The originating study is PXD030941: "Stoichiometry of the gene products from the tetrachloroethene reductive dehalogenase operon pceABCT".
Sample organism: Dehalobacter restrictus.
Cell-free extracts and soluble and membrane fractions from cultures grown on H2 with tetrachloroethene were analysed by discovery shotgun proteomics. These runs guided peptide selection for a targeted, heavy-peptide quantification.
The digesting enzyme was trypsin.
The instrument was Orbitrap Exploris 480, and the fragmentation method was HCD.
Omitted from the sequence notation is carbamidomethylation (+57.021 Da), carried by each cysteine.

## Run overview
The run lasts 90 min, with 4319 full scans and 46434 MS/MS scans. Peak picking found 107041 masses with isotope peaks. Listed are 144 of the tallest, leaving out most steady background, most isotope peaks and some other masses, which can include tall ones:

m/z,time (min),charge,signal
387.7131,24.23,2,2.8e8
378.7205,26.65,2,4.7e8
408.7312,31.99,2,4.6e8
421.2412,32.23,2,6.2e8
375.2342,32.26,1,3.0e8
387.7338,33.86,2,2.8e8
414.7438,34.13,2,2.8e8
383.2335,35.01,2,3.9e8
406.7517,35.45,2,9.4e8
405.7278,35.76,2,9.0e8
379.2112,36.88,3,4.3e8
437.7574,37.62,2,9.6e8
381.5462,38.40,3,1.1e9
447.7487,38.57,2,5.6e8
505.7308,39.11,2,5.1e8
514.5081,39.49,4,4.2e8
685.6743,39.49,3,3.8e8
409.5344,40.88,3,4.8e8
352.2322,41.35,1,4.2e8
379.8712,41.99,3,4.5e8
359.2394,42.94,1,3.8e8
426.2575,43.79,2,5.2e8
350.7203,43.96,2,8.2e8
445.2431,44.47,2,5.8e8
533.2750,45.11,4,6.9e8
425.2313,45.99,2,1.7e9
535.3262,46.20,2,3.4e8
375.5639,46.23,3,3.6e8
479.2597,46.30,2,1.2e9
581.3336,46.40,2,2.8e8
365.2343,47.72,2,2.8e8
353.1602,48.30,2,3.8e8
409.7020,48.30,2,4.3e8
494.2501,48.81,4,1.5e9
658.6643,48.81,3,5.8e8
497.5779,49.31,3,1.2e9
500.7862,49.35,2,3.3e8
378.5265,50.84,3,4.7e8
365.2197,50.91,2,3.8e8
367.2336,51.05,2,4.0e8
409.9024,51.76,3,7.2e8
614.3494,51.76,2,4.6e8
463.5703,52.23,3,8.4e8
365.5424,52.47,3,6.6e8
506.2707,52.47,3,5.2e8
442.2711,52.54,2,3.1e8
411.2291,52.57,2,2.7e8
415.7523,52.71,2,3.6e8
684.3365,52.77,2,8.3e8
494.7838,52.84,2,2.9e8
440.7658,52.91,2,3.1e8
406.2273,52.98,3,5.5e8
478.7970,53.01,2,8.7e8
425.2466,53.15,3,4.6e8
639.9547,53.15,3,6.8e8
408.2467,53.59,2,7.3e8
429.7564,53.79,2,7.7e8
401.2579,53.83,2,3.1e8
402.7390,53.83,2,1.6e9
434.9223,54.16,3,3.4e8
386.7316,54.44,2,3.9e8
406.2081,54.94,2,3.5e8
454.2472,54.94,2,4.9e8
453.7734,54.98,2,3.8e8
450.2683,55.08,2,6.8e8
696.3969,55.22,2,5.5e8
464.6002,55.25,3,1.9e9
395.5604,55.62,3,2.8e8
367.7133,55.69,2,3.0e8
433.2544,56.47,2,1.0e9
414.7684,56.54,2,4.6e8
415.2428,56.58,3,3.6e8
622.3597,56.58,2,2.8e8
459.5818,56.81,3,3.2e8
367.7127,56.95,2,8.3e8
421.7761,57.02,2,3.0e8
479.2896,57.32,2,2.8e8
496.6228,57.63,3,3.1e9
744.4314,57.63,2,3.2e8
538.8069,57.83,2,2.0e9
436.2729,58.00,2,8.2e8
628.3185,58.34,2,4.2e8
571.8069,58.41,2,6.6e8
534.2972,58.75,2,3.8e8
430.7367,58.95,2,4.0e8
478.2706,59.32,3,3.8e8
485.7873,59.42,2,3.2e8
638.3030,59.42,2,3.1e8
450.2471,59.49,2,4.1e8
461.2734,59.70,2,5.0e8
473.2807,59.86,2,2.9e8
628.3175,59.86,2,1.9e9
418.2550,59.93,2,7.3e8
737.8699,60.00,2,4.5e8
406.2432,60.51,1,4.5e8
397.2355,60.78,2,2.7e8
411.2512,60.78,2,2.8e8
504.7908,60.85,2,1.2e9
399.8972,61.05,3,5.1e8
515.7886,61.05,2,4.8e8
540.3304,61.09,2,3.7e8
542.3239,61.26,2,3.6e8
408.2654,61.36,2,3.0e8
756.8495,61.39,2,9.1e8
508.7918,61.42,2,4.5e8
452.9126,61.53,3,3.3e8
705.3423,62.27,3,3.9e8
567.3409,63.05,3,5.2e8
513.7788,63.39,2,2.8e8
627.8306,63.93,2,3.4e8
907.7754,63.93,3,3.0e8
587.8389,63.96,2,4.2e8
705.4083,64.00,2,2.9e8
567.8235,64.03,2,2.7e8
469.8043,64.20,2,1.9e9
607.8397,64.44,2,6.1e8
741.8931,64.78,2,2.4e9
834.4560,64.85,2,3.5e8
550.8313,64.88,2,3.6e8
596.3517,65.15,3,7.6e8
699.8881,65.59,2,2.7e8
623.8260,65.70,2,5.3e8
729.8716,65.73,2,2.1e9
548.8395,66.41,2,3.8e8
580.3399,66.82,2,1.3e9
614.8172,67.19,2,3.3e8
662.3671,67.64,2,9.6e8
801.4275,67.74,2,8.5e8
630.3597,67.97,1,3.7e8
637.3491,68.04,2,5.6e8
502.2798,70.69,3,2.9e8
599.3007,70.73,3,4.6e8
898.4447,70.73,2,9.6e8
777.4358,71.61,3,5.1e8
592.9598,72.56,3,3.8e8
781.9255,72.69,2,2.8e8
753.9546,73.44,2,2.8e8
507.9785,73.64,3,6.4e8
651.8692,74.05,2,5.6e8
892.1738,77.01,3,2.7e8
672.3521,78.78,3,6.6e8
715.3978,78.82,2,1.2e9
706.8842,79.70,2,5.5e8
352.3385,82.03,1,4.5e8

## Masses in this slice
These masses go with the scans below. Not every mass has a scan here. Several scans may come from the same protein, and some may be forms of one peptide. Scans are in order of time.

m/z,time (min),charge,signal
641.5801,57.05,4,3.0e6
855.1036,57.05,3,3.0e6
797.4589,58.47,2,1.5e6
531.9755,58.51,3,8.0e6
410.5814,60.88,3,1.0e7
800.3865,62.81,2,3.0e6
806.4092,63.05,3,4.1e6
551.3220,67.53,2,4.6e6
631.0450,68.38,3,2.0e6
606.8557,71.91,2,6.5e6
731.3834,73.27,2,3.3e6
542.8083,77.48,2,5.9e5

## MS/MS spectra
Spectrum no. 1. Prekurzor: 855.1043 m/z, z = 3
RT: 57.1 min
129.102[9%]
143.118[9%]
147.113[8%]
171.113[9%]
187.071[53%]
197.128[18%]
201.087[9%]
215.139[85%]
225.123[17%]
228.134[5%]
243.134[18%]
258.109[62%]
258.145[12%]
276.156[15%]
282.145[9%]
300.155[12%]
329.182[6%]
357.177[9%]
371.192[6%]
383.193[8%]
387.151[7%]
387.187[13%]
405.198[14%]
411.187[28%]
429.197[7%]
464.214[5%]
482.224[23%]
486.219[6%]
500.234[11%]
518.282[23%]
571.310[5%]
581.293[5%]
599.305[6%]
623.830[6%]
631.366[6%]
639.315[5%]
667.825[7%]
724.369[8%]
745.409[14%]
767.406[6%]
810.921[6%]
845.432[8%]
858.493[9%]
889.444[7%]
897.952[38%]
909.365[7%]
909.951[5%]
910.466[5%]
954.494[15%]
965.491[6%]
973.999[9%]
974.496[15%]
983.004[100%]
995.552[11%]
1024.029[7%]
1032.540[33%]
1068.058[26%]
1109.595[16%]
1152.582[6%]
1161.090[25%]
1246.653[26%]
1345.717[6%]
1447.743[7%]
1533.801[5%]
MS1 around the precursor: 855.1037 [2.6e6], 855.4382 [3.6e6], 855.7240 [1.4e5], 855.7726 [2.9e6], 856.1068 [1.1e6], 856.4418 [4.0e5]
Labelled peaks:
* 147.113 = y1
* 276.156 = y2
* 405.198 = y3
* 518.282 = y4
* 631.366 = y5
* 745.409 = y6
* 858.493 = y7
* 995.552 = y8
* 1109.595 = y9
* 1246.653 = y10
* 623.830 = y10^2
* 1345.717 = y11
* 1533.801 = y13
* 767.406 = y13^2
* 810.921 = y14^2
* 897.952 = y16^2
* 954.494 = y17^2
* 983.004 = y18^2
* 1032.540 = y19^2
* 1068.058 = y20^2
* 1161.090 = y22^2
* 243.134 = b2
* 300.155 = b3
* 429.197 = b4
* 500.234 = b5
* 599.305 = b6
* 909.951 = b18^2
* 129.102 = y1-18
* 258.145 = y2-18
* 387.187 = y3-18
* 845.432 = y15-18^2
* 889.444 = y16-17^2
* 973.999 = y18-18^2
* 974.496 = y18-17^2
* 1024.029 = y19-17^2
* 1152.582 = y22-17^2
* 225.123 = b2-18
* 282.145 = b3-18
* 411.187 = b4-18
* 482.224 = b5-18
* 581.293 = b6-18
* 215.139 = a2
* 571.310 = a6
* 143.118 = int(IG-28)
* 171.113 = int(IG)
* 187.071 = int(GE)
* 201.087 = int(EA)
* 228.134 = int(LN)
* 258.109 = int(GEA)
* 357.177 = int(GEAV)
* 371.192 = int(IGEA)
Leading candidate: EIGEAVGLSSSSTVHNHLNILEEK - very strong, 99%

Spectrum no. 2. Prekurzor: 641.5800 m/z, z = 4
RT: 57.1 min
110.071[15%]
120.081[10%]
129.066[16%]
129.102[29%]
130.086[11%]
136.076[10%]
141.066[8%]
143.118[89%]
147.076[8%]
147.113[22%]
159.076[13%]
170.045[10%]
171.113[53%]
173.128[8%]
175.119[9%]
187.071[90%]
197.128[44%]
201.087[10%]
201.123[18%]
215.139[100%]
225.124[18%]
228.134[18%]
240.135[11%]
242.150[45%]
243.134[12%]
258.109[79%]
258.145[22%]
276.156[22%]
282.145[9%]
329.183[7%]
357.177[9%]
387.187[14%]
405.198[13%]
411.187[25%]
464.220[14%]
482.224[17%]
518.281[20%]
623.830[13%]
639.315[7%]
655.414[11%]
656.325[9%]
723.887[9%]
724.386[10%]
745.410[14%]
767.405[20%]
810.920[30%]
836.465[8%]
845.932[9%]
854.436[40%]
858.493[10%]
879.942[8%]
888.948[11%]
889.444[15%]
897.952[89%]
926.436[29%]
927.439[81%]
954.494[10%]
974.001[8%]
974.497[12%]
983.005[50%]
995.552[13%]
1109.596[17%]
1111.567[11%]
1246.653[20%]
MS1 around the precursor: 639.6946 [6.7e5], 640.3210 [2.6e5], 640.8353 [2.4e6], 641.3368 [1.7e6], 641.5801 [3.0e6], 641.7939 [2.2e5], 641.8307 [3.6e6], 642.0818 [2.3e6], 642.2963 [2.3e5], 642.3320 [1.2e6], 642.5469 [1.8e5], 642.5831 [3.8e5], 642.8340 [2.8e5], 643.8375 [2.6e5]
Same neutral mass as scan 1, at another charge and at about the same time. Recurring here: that scan's y9, y10, y10^2, y13^2, y14^2, y16^2, y17^2 and y18^2.
Labelled peaks:
* 147.113 = y1
* 276.156 = y2
* 405.198 = y3
* 518.281 = y4
* 745.410 = y6
* 858.493 = y7
* 995.552 = y8
* 1109.596 = y9
* 1246.653 = y10
* 623.830 = y10^2
* 723.887 = y12^2
* 767.405 = y13^2
* 810.920 = y14^2
* 854.436 = y15^2
* 897.952 = y16^2
* 954.494 = y17^2
* 983.005 = y18^2
* 243.134 = b2
* 656.325 = b7
* 129.102 = y1-18
* 130.086 = y1-17
* 258.145 = y2-18
* 387.187 = y3-18
* 888.948 = y16-18^2
* 889.444 = y16-17^2
* 974.001 = y18-18^2
* 974.497 = y18-17^2
* 225.124 = b2-18
* 282.145 = b3-18
* 411.187 = b4-18
* 482.224 = b5-18
* 215.139 = a2
* 143.118 = int(IG-28)
* 159.076 = int(GE-28)
* 171.113 = int(IG)
* 173.128 = int(LS-28)
* 187.071 = int(GE)
* 201.087 = int(EA)
* 201.123 = int(LS)
* 228.134 = int(LN)
* 258.109 = int(GEA)
* 357.177 = int(GEAV)
* 110.071 = imm(H)
* 724.386 = y12^2 M+1
Leading candidate: EIGEAVGLSSSSTVHNHLNILEEK - very strong, 99%

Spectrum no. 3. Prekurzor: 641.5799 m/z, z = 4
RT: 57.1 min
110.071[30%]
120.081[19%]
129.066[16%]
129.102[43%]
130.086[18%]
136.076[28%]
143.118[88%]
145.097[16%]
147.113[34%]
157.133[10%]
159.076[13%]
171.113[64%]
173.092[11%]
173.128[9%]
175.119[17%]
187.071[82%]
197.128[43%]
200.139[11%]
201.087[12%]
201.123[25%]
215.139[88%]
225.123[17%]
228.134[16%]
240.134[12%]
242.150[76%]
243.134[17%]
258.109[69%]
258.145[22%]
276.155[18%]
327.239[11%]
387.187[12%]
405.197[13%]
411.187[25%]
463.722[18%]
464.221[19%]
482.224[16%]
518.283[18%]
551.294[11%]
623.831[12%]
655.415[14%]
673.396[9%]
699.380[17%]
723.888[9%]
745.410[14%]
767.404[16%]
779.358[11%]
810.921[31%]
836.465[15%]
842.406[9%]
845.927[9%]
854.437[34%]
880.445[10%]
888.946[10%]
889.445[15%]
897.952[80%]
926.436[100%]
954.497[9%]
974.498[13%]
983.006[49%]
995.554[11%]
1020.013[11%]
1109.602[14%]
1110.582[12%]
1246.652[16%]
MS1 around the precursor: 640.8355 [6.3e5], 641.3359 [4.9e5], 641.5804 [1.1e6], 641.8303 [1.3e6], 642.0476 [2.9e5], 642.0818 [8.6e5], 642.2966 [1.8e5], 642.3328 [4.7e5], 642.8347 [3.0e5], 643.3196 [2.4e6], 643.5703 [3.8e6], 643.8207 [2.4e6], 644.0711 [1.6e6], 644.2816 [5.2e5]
The same precursor as scan 2 and at about the same time. The peaks in common include that scan's y10^2, y12^2, y13^2, y14^2, y15^2, y16^2, y17^2 and y18^2.
Labelled peaks:
* 147.113 = y1
* 276.155 = y2
* 405.197 = y3
* 518.283 = y4
* 745.410 = y6
* 995.554 = y8
* 1109.602 = y9
* 1246.652 = y10
* 623.831 = y10^2
* 723.888 = y12^2
* 767.404 = y13^2
* 810.921 = y14^2
* 854.437 = y15^2
* 897.952 = y16^2
* 954.497 = y17^2
* 983.006 = y18^2
* 243.134 = b2
* 129.102 = y1-18
* 130.086 = y1-17
* 258.145 = y2-18
* 387.187 = y3-18
* 845.927 = y15-17^2
* 888.946 = y16-18^2
* 889.445 = y16-17^2
* 974.498 = y18-17^2
* 225.123 = b2-18
* 411.187 = b4-18
* 482.224 = b5-18
* 215.139 = a2
* 143.118 = int(IG-28)
* 159.076 = int(GE-28)
* 171.113 = int(IG)
* 173.092 = int(EA-28)
* 173.128 = int(LS-28)
* 187.071 = int(GE)
* 200.139 = int(LN-28)
* 201.087 = int(EA)
* 201.123 = int(LS)
* 228.134 = int(LN)
* 258.109 = int(GEA)
* 110.071 = imm(H)
Leading candidate: EIGEAVGLSSSSTVHNHLNILEEK - very strong, 99%

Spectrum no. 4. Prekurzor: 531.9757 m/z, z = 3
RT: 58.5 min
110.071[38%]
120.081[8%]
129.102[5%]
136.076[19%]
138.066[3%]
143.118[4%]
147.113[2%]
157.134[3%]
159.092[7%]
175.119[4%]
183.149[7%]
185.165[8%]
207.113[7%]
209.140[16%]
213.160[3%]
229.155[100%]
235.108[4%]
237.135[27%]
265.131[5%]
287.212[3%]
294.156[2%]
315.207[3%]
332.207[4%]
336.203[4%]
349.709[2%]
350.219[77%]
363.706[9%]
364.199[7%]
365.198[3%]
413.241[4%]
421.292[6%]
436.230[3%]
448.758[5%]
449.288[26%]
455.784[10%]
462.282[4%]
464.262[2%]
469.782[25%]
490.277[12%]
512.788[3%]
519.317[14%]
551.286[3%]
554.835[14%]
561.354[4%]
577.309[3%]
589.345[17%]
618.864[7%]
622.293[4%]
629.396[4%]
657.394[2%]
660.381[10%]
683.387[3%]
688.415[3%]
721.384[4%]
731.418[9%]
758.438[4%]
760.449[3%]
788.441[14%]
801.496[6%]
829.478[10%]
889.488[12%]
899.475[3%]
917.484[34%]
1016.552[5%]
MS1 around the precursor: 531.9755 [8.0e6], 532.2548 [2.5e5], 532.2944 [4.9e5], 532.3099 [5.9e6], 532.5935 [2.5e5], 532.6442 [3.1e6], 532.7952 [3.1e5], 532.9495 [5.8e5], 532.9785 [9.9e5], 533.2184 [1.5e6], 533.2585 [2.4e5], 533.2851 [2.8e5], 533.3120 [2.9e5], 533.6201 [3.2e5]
Labelled peaks:
* 229.155 = y2
* 213.160 = b2
* 350.219 = b3
* 449.288 = b4
* 801.496 = b8
* 469.782 = b9^2
* 519.317 = b10^2
* 554.835 = b11^2
* 618.864 = b13^2
* 683.387 = b14^2
* 332.207 = b3-18
* 185.165 = a2
* 421.292 = a4
* 209.140 = int(VH-28)
* 237.135 = int(VH)
* 294.156 = int(VGH)
* 336.203 = int(VHV)
* 490.277 = int(PVVGH)
* 589.345 = int(PVVGHV)
* 110.071 = imm(H)
Leading candidate: IVHVPVVGHVAAGEPI - very strong, 99%

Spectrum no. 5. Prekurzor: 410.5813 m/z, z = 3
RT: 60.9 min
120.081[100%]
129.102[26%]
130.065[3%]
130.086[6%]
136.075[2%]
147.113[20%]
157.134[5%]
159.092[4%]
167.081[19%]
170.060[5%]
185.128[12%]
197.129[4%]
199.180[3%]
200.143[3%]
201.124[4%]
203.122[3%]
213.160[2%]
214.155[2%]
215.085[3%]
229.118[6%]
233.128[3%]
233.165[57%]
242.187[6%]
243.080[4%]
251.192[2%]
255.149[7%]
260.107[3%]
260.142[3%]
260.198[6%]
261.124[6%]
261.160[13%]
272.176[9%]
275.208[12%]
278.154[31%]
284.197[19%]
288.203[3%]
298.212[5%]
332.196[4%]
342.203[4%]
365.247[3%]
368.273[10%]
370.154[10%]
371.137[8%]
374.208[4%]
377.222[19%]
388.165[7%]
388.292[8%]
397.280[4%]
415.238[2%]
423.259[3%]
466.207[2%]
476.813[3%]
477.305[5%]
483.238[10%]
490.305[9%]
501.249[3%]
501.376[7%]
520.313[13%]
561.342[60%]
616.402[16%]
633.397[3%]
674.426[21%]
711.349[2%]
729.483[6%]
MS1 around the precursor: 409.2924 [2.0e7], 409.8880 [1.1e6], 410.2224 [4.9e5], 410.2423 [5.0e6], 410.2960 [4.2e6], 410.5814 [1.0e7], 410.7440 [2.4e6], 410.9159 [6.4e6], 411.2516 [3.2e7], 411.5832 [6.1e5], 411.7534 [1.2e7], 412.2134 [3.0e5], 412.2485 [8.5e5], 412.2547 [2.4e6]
Labelled peaks:
* 147.113 = y1
* 275.208 = y2
* 388.292 = y3
* 501.376 = y4
* 251.192 = y4^2
* 616.402 = y5
* 729.483 = y6
* 365.247 = y6^2
* 260.107 = b2
* 388.165 = b3
* 501.249 = b4
* 129.102 = y1-18
* 130.086 = y1-17
* 476.813 = y8-18^2
* 477.305 = y8-17^2
* 243.080 = b2-17
* 370.154 = b3-18
* 371.137 = b3-17
* 483.238 = b4-18
* 711.349 = b6-18
* 342.203 = int(ILD)
Leading candidate: QMQILDIIKK - very strong, 99%

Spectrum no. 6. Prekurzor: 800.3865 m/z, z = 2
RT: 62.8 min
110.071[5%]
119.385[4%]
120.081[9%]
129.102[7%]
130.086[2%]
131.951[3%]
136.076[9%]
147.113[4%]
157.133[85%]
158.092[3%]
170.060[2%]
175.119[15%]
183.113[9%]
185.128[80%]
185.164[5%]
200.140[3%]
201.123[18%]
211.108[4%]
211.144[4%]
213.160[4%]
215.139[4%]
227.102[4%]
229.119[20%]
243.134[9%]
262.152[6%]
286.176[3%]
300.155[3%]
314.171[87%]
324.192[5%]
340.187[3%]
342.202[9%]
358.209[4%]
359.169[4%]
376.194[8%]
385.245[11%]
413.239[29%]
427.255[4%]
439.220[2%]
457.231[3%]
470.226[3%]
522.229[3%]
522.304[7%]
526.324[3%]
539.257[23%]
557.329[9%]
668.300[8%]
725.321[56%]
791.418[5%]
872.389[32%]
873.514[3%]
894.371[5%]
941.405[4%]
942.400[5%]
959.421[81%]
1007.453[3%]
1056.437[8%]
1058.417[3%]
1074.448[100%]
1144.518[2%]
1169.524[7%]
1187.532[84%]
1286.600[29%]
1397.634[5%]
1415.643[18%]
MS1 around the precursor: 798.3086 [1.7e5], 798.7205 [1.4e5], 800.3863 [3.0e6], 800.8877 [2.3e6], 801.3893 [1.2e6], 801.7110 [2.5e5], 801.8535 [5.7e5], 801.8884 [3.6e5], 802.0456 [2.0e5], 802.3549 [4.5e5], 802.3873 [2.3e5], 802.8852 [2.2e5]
Labelled peaks:
* 175.119 = y1
* 262.152 = y2
* 376.194 = y3
* 539.257 = y4
* 668.300 = y5
* 725.321 = y6
* 872.389 = y7
* 959.421 = y8
* 1074.448 = y9
* 1187.532 = y10
* 1286.600 = y11
* 1415.643 = y12
* 185.128 = b2
* 314.171 = b3
* 413.239 = b4
* 526.324 = b5
* 158.092 = y1-17
* 359.169 = y3-17
* 522.229 = y4-17
* 941.405 = y8-18
* 942.400 = y8-17
* 1056.437 = y9-18
* 1169.524 = y10-18
* 1397.634 = y12-18
* 157.133 = a2
* 286.176 = a3
* 385.245 = a4
* 185.164 = int(VL-28)
* 201.123 = int(EV-28)
* 211.108 = int(EV-18)
* 213.160 = int(VL)
* 215.139 = int(IE-28)
* 229.119 = int(EV)
* 243.134 = int(IE)
* 324.192 = int(IEV-18)
* 342.202 = int(IEV)
* 457.231 = int(EVLD)
* 120.081 = imm(F)
* 136.076 = imm(Y)
Leading candidate: AIEVLDSFGEYNSR - very strong, 99%

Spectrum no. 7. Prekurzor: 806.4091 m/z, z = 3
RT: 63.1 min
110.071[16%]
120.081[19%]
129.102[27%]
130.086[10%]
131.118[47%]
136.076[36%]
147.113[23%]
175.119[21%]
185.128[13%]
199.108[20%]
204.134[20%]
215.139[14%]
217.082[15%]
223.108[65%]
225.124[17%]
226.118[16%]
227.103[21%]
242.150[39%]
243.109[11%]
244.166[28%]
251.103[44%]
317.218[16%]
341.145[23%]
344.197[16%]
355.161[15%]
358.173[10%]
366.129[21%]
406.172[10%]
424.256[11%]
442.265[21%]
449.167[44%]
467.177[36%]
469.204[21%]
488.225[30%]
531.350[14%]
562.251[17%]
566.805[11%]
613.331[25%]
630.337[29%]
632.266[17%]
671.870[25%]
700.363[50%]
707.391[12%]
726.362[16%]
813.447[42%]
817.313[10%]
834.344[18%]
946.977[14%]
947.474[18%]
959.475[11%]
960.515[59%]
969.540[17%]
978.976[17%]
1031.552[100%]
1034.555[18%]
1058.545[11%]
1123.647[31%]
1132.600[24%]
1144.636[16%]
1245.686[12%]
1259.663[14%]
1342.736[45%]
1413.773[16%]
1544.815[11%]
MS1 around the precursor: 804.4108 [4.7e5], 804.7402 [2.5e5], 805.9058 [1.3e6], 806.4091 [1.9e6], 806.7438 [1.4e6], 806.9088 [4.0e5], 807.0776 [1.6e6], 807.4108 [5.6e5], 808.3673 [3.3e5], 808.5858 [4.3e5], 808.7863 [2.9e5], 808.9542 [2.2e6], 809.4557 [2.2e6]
Labelled peaks:
* 147.113 = y1
* 204.134 = y2
* 317.218 = y3
* 531.350 = y5
* 969.540 = y9
* 1132.600 = y10
* 566.805 = y10^2
* 1245.686 = y11
* 1342.736 = y12
* 671.870 = y12^2
* 1413.773 = y13
* 707.391 = y13^2
* 1544.815 = y14
* 242.150 = b2
* 129.102 = y1-18
* 130.086 = y1-17
* 225.124 = b2-17
* 341.145 = int(PEN)
* 355.161 = int(QPE)
* 366.129 = int(YSD)
* 406.172 = int(NQY)
* 469.204 = int(QPEN)
* 632.266 = int(PENQY)
* 110.071 = imm(H)
* 136.076 = imm(Y)
Leading candidate: LQPENQYMAPIYSDHVTILGK - very strong, 99%

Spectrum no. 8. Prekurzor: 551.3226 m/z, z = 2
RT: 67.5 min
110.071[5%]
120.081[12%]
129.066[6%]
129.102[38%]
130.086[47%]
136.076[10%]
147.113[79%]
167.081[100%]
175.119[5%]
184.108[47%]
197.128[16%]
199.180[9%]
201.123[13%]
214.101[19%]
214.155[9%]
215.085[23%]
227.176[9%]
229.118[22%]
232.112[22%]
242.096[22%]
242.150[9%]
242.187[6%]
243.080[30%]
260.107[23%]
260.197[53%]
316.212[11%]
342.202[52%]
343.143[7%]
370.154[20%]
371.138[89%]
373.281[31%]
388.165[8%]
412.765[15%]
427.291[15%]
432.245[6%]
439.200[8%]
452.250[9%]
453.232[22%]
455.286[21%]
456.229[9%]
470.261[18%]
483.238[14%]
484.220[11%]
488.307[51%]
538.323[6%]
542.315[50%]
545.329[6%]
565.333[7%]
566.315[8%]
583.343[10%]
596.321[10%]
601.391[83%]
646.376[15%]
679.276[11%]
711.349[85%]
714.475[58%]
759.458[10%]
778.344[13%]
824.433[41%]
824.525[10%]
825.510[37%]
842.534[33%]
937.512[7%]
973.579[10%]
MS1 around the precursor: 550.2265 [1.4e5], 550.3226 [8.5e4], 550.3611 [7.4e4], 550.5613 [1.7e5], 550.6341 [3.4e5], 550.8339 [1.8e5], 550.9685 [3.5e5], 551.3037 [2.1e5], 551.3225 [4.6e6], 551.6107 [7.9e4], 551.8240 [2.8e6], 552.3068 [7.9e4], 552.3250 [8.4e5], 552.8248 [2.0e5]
Relative to scan 5, this peptide measures about 128.09 Da lighter. The peaks in common include scan 5's b2, b3 and y1. Moved by the same mass: scan 5's y3 to 260.197 (y2 here), y4 to 373.281 (y3 here), y5 to 488.307 (y4 here), y6 to 601.391 (y5 here).
Labelled peaks:
* 147.113 = y1
* 260.197 = y2
* 373.281 = y3
* 488.307 = y4
* 601.391 = y5
* 714.475 = y6
* 842.534 = y7
* 973.579 = y8
* 260.107 = b2
* 388.165 = b3
* 129.102 = y1-18
* 130.086 = y1-17
* 242.187 = y2-18
* 824.525 = y7-18
* 825.510 = y7-17
* 412.765 = y7-18^2
* 242.096 = b2-18
* 243.080 = b2-17
* 370.154 = b3-18
* 371.138 = b3-17
* 483.238 = b4-18
* 484.220 = b4-17
* 596.321 = b5-18
* 711.349 = b6-18
* 824.433 = b7-18
* 937.512 = b8-18
* 232.112 = a2
* 542.315 = p-18^2
* 199.180 = int(IL-28)
* 201.123 = int(LD-28)
* 214.155 = int(QI-28)
* 227.176 = int(IL)
* 229.118 = int(LD)
* 242.150 = int(QI)
* 342.202 = int(ILD)
* 455.286 = int(ILDI)
* 470.261 = int(QILD)
Leading candidate: QMQILDIIK - very strong, 99%

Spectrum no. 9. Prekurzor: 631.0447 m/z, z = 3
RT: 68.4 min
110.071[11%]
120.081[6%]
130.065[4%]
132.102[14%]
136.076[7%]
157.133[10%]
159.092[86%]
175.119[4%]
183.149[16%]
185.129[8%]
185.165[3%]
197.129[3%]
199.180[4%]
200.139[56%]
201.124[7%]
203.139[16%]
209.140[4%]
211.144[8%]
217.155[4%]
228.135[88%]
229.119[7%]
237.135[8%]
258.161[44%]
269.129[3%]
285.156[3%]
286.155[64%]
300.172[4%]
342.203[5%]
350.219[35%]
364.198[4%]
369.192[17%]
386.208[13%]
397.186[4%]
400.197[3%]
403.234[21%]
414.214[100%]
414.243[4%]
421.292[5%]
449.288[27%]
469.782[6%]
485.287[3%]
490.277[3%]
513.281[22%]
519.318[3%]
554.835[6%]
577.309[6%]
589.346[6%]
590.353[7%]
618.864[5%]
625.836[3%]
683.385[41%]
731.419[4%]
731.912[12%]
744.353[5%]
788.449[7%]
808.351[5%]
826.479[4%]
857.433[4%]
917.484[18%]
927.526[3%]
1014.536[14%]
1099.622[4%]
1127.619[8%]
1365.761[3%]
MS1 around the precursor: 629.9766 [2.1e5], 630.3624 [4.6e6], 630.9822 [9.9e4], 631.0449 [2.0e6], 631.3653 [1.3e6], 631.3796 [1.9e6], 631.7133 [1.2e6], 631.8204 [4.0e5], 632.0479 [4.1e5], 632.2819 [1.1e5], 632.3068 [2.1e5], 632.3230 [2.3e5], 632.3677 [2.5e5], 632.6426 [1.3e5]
Against scan 4, this peptide measures about 297.21 Da heavier. Shared peaks include scan 4's b3, b4, b9^2, b10^2, b11^2, b13^2 and b14^2.
Labelled peaks:
* 132.102 = y1
* 203.139 = y2
* 350.219 = b3
* 449.288 = b4
* 469.782 = b9^2
* 519.318 = b10^2
* 554.835 = b11^2
* 590.353 = b12^2
* 618.864 = b13^2
* 1365.761 = b14
* 683.385 = b14^2
* 731.912 = b15^2
* 788.449 = b16^2
* 185.129 = y2-18
* 185.165 = a2
* 421.292 = a4
* 490.277 = int(PVVGH)
* 589.346 = int(PVVGHV)
* 110.071 = imm(H)
Leading candidate: IVHVPVVGHVAAGEPILAI - very strong, 99%

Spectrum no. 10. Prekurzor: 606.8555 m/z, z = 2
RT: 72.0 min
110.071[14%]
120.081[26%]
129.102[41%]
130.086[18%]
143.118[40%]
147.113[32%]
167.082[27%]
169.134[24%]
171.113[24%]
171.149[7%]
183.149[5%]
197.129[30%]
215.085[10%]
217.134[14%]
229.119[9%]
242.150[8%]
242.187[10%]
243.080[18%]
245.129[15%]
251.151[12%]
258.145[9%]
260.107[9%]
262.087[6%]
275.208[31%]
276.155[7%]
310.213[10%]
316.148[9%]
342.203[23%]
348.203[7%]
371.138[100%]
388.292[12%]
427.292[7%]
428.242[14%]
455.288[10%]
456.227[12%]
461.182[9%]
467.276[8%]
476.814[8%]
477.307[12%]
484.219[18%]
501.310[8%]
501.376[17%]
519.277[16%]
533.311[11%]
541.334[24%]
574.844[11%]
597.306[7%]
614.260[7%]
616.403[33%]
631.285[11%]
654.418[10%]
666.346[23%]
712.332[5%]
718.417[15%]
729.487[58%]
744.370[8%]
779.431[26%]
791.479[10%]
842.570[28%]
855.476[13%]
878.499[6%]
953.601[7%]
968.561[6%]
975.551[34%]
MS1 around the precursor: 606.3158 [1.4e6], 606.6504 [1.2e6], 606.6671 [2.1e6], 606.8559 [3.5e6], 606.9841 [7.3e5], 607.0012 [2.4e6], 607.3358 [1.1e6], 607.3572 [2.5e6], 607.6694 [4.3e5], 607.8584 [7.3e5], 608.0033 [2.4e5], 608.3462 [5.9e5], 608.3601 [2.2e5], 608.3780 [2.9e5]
Against scan 5, this peptide measures about 17.03 Da lighter. Shared peaks include that scan's y1, y2, y3, y4, y5 and y6. Shifted by that mass: scan 5's b2 to 243.080, b3 to 371.138, b4 to 484.219.
Labelled peaks:
* 147.113 = y1
* 275.208 = y2
* 388.292 = y3
* 501.376 = y4
* 616.403 = y5
* 729.487 = y6
* 842.570 = y7
* 243.080 = b2
* 371.138 = b3
* 484.219 = b4
* 597.306 = b5
* 712.332 = b6
* 129.102 = y1-18
* 130.086 = y1-17
* 953.601 = y8-17
* 476.814 = y8-18^2
* 477.307 = y8-17^2
* 215.085 = a2
* 456.227 = a4
* 342.203 = int(ILD)
* 455.288 = int(ILDI)
Leading candidate: (-17.03)-QMQILDIIKK - very strong, 99%
Likely co-fragmented peptide: GLAQNM(+15.99)IVPVLFGSVEK, 3+, precursor 606.67. Ions: b2 171.113, b3 242.150, y2 276.155, y5 519.277, b6 631.285, y6 666.346, b7 744.370, y7 779.431, y8 878.499, y9 975.551

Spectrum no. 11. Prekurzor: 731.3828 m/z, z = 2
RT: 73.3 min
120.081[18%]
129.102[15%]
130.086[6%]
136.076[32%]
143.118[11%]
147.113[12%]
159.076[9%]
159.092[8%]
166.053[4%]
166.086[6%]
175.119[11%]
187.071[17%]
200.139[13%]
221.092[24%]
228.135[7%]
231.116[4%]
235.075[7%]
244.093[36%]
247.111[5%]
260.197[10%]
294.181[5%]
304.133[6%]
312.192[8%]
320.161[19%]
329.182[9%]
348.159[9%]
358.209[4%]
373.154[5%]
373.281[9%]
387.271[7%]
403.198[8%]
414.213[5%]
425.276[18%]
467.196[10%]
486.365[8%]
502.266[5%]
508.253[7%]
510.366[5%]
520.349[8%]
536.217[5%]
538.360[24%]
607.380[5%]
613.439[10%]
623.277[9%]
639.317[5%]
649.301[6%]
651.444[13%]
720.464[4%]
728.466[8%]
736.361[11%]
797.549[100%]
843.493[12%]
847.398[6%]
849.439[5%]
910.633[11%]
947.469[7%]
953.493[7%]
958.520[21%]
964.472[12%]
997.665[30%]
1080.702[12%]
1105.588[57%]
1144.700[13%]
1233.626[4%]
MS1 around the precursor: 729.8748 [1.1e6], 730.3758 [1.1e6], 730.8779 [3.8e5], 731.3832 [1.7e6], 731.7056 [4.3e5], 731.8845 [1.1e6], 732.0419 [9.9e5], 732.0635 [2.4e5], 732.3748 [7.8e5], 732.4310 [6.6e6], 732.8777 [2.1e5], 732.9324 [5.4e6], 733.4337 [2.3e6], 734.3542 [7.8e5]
Labelled peaks:
* 175.119 = y1
* 387.271 = y3
* 613.439 = y5
* 728.466 = y6
* 843.493 = y7
* 958.520 = y8
* 1105.588 = y9
* 187.071 = b2
* 244.093 = b3
* 159.076 = a2
* 120.081 = imm(F)
Leading candidate: DAGIFDDDLILVR - very strong, 99%

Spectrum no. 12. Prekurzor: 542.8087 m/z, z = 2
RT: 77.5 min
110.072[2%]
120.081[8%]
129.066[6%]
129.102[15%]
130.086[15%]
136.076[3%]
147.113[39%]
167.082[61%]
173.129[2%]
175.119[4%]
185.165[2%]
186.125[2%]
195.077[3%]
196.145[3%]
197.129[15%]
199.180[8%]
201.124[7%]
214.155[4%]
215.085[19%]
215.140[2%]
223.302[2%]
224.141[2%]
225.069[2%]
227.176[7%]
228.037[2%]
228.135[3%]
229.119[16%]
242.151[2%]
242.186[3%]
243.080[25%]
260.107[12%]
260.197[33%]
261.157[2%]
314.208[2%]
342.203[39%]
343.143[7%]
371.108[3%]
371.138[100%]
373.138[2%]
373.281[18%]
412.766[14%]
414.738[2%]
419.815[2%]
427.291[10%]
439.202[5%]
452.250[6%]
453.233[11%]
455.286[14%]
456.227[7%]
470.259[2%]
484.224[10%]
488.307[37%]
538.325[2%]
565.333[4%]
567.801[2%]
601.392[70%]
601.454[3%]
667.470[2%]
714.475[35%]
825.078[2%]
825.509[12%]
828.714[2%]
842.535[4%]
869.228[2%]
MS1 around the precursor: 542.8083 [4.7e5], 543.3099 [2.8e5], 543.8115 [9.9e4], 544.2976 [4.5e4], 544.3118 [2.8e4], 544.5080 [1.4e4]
Compared with scan 8, this peptide measures about 17.03 Da lighter. Shared peaks include that scan's y1, y2, y3, y4, y5, y6 and y7. Moved by the same mass: that scan's b2 to 243.080, b3 to 371.138.
Labelled peaks:
* 147.113 = y1
* 260.197 = y2
* 373.281 = y3
* 488.307 = y4
* 601.392 = y5
* 714.475 = y6
* 842.535 = y7
* 243.080 = b2
* 371.138 = b3
* 484.224 = b4
* 129.102 = y1-18
* 130.086 = y1-17
* 242.186 = y2-18
* 825.509 = y7-17
* 412.766 = y7-18^2
* 225.069 = b2-18
* 215.085 = a2
* 343.143 = a3
* 456.227 = a4
* 199.180 = int(IL-28)
* 201.124 = int(LD-28)
* 214.155 = int(QI-28)
* 227.176 = int(IL)
* 229.119 = int(LD)
* 242.151 = int(QI)
* 260.107 = int(MQ)
* 342.203 = int(ILD)
* 455.286 = int(ILDI)
* 470.259 = int(QILD)
Leading candidate: (-17.03)-QMQILDIIK - very strong, 99%

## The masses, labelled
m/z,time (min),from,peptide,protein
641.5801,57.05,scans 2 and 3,EIGEAVGLSSSSTVHNHLNILEEK,lexA
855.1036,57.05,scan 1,EIGEAVGLSSSSTVHNHLNILEEK,lexA
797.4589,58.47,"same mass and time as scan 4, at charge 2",IVHVPVVGHVAAGEPI,lexA
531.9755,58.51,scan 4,IVHVPVVGHVAAGEPI,lexA
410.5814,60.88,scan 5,QMQILDIIKK,lexA
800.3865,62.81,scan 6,AIEVLDSFGEYNSR,lexA
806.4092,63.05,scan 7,LQPENQYMAPIYSDHVTILGK,lexA
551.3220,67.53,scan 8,QMQILDIIK,lexA
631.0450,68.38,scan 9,IVHVPVVGHVAAGEPILAI,lexA
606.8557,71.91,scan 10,(-17.03)-QMQILDIIKK,lexA
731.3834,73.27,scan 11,DAGIFDDDLILVR,lexA
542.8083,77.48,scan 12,(-17.03)-QMQILDIIK,lexA

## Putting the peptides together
- Scans 1, 2, 3, 4, 5, 6, 7, 8, 9, 10, 11 and 12: 8 peptides of LexA repressor (lexA, A0A857DJ77). These scans cover residues 9-18, 31-54, 66-79, 81-99, 130-142 and 179-199 of its 208 residues.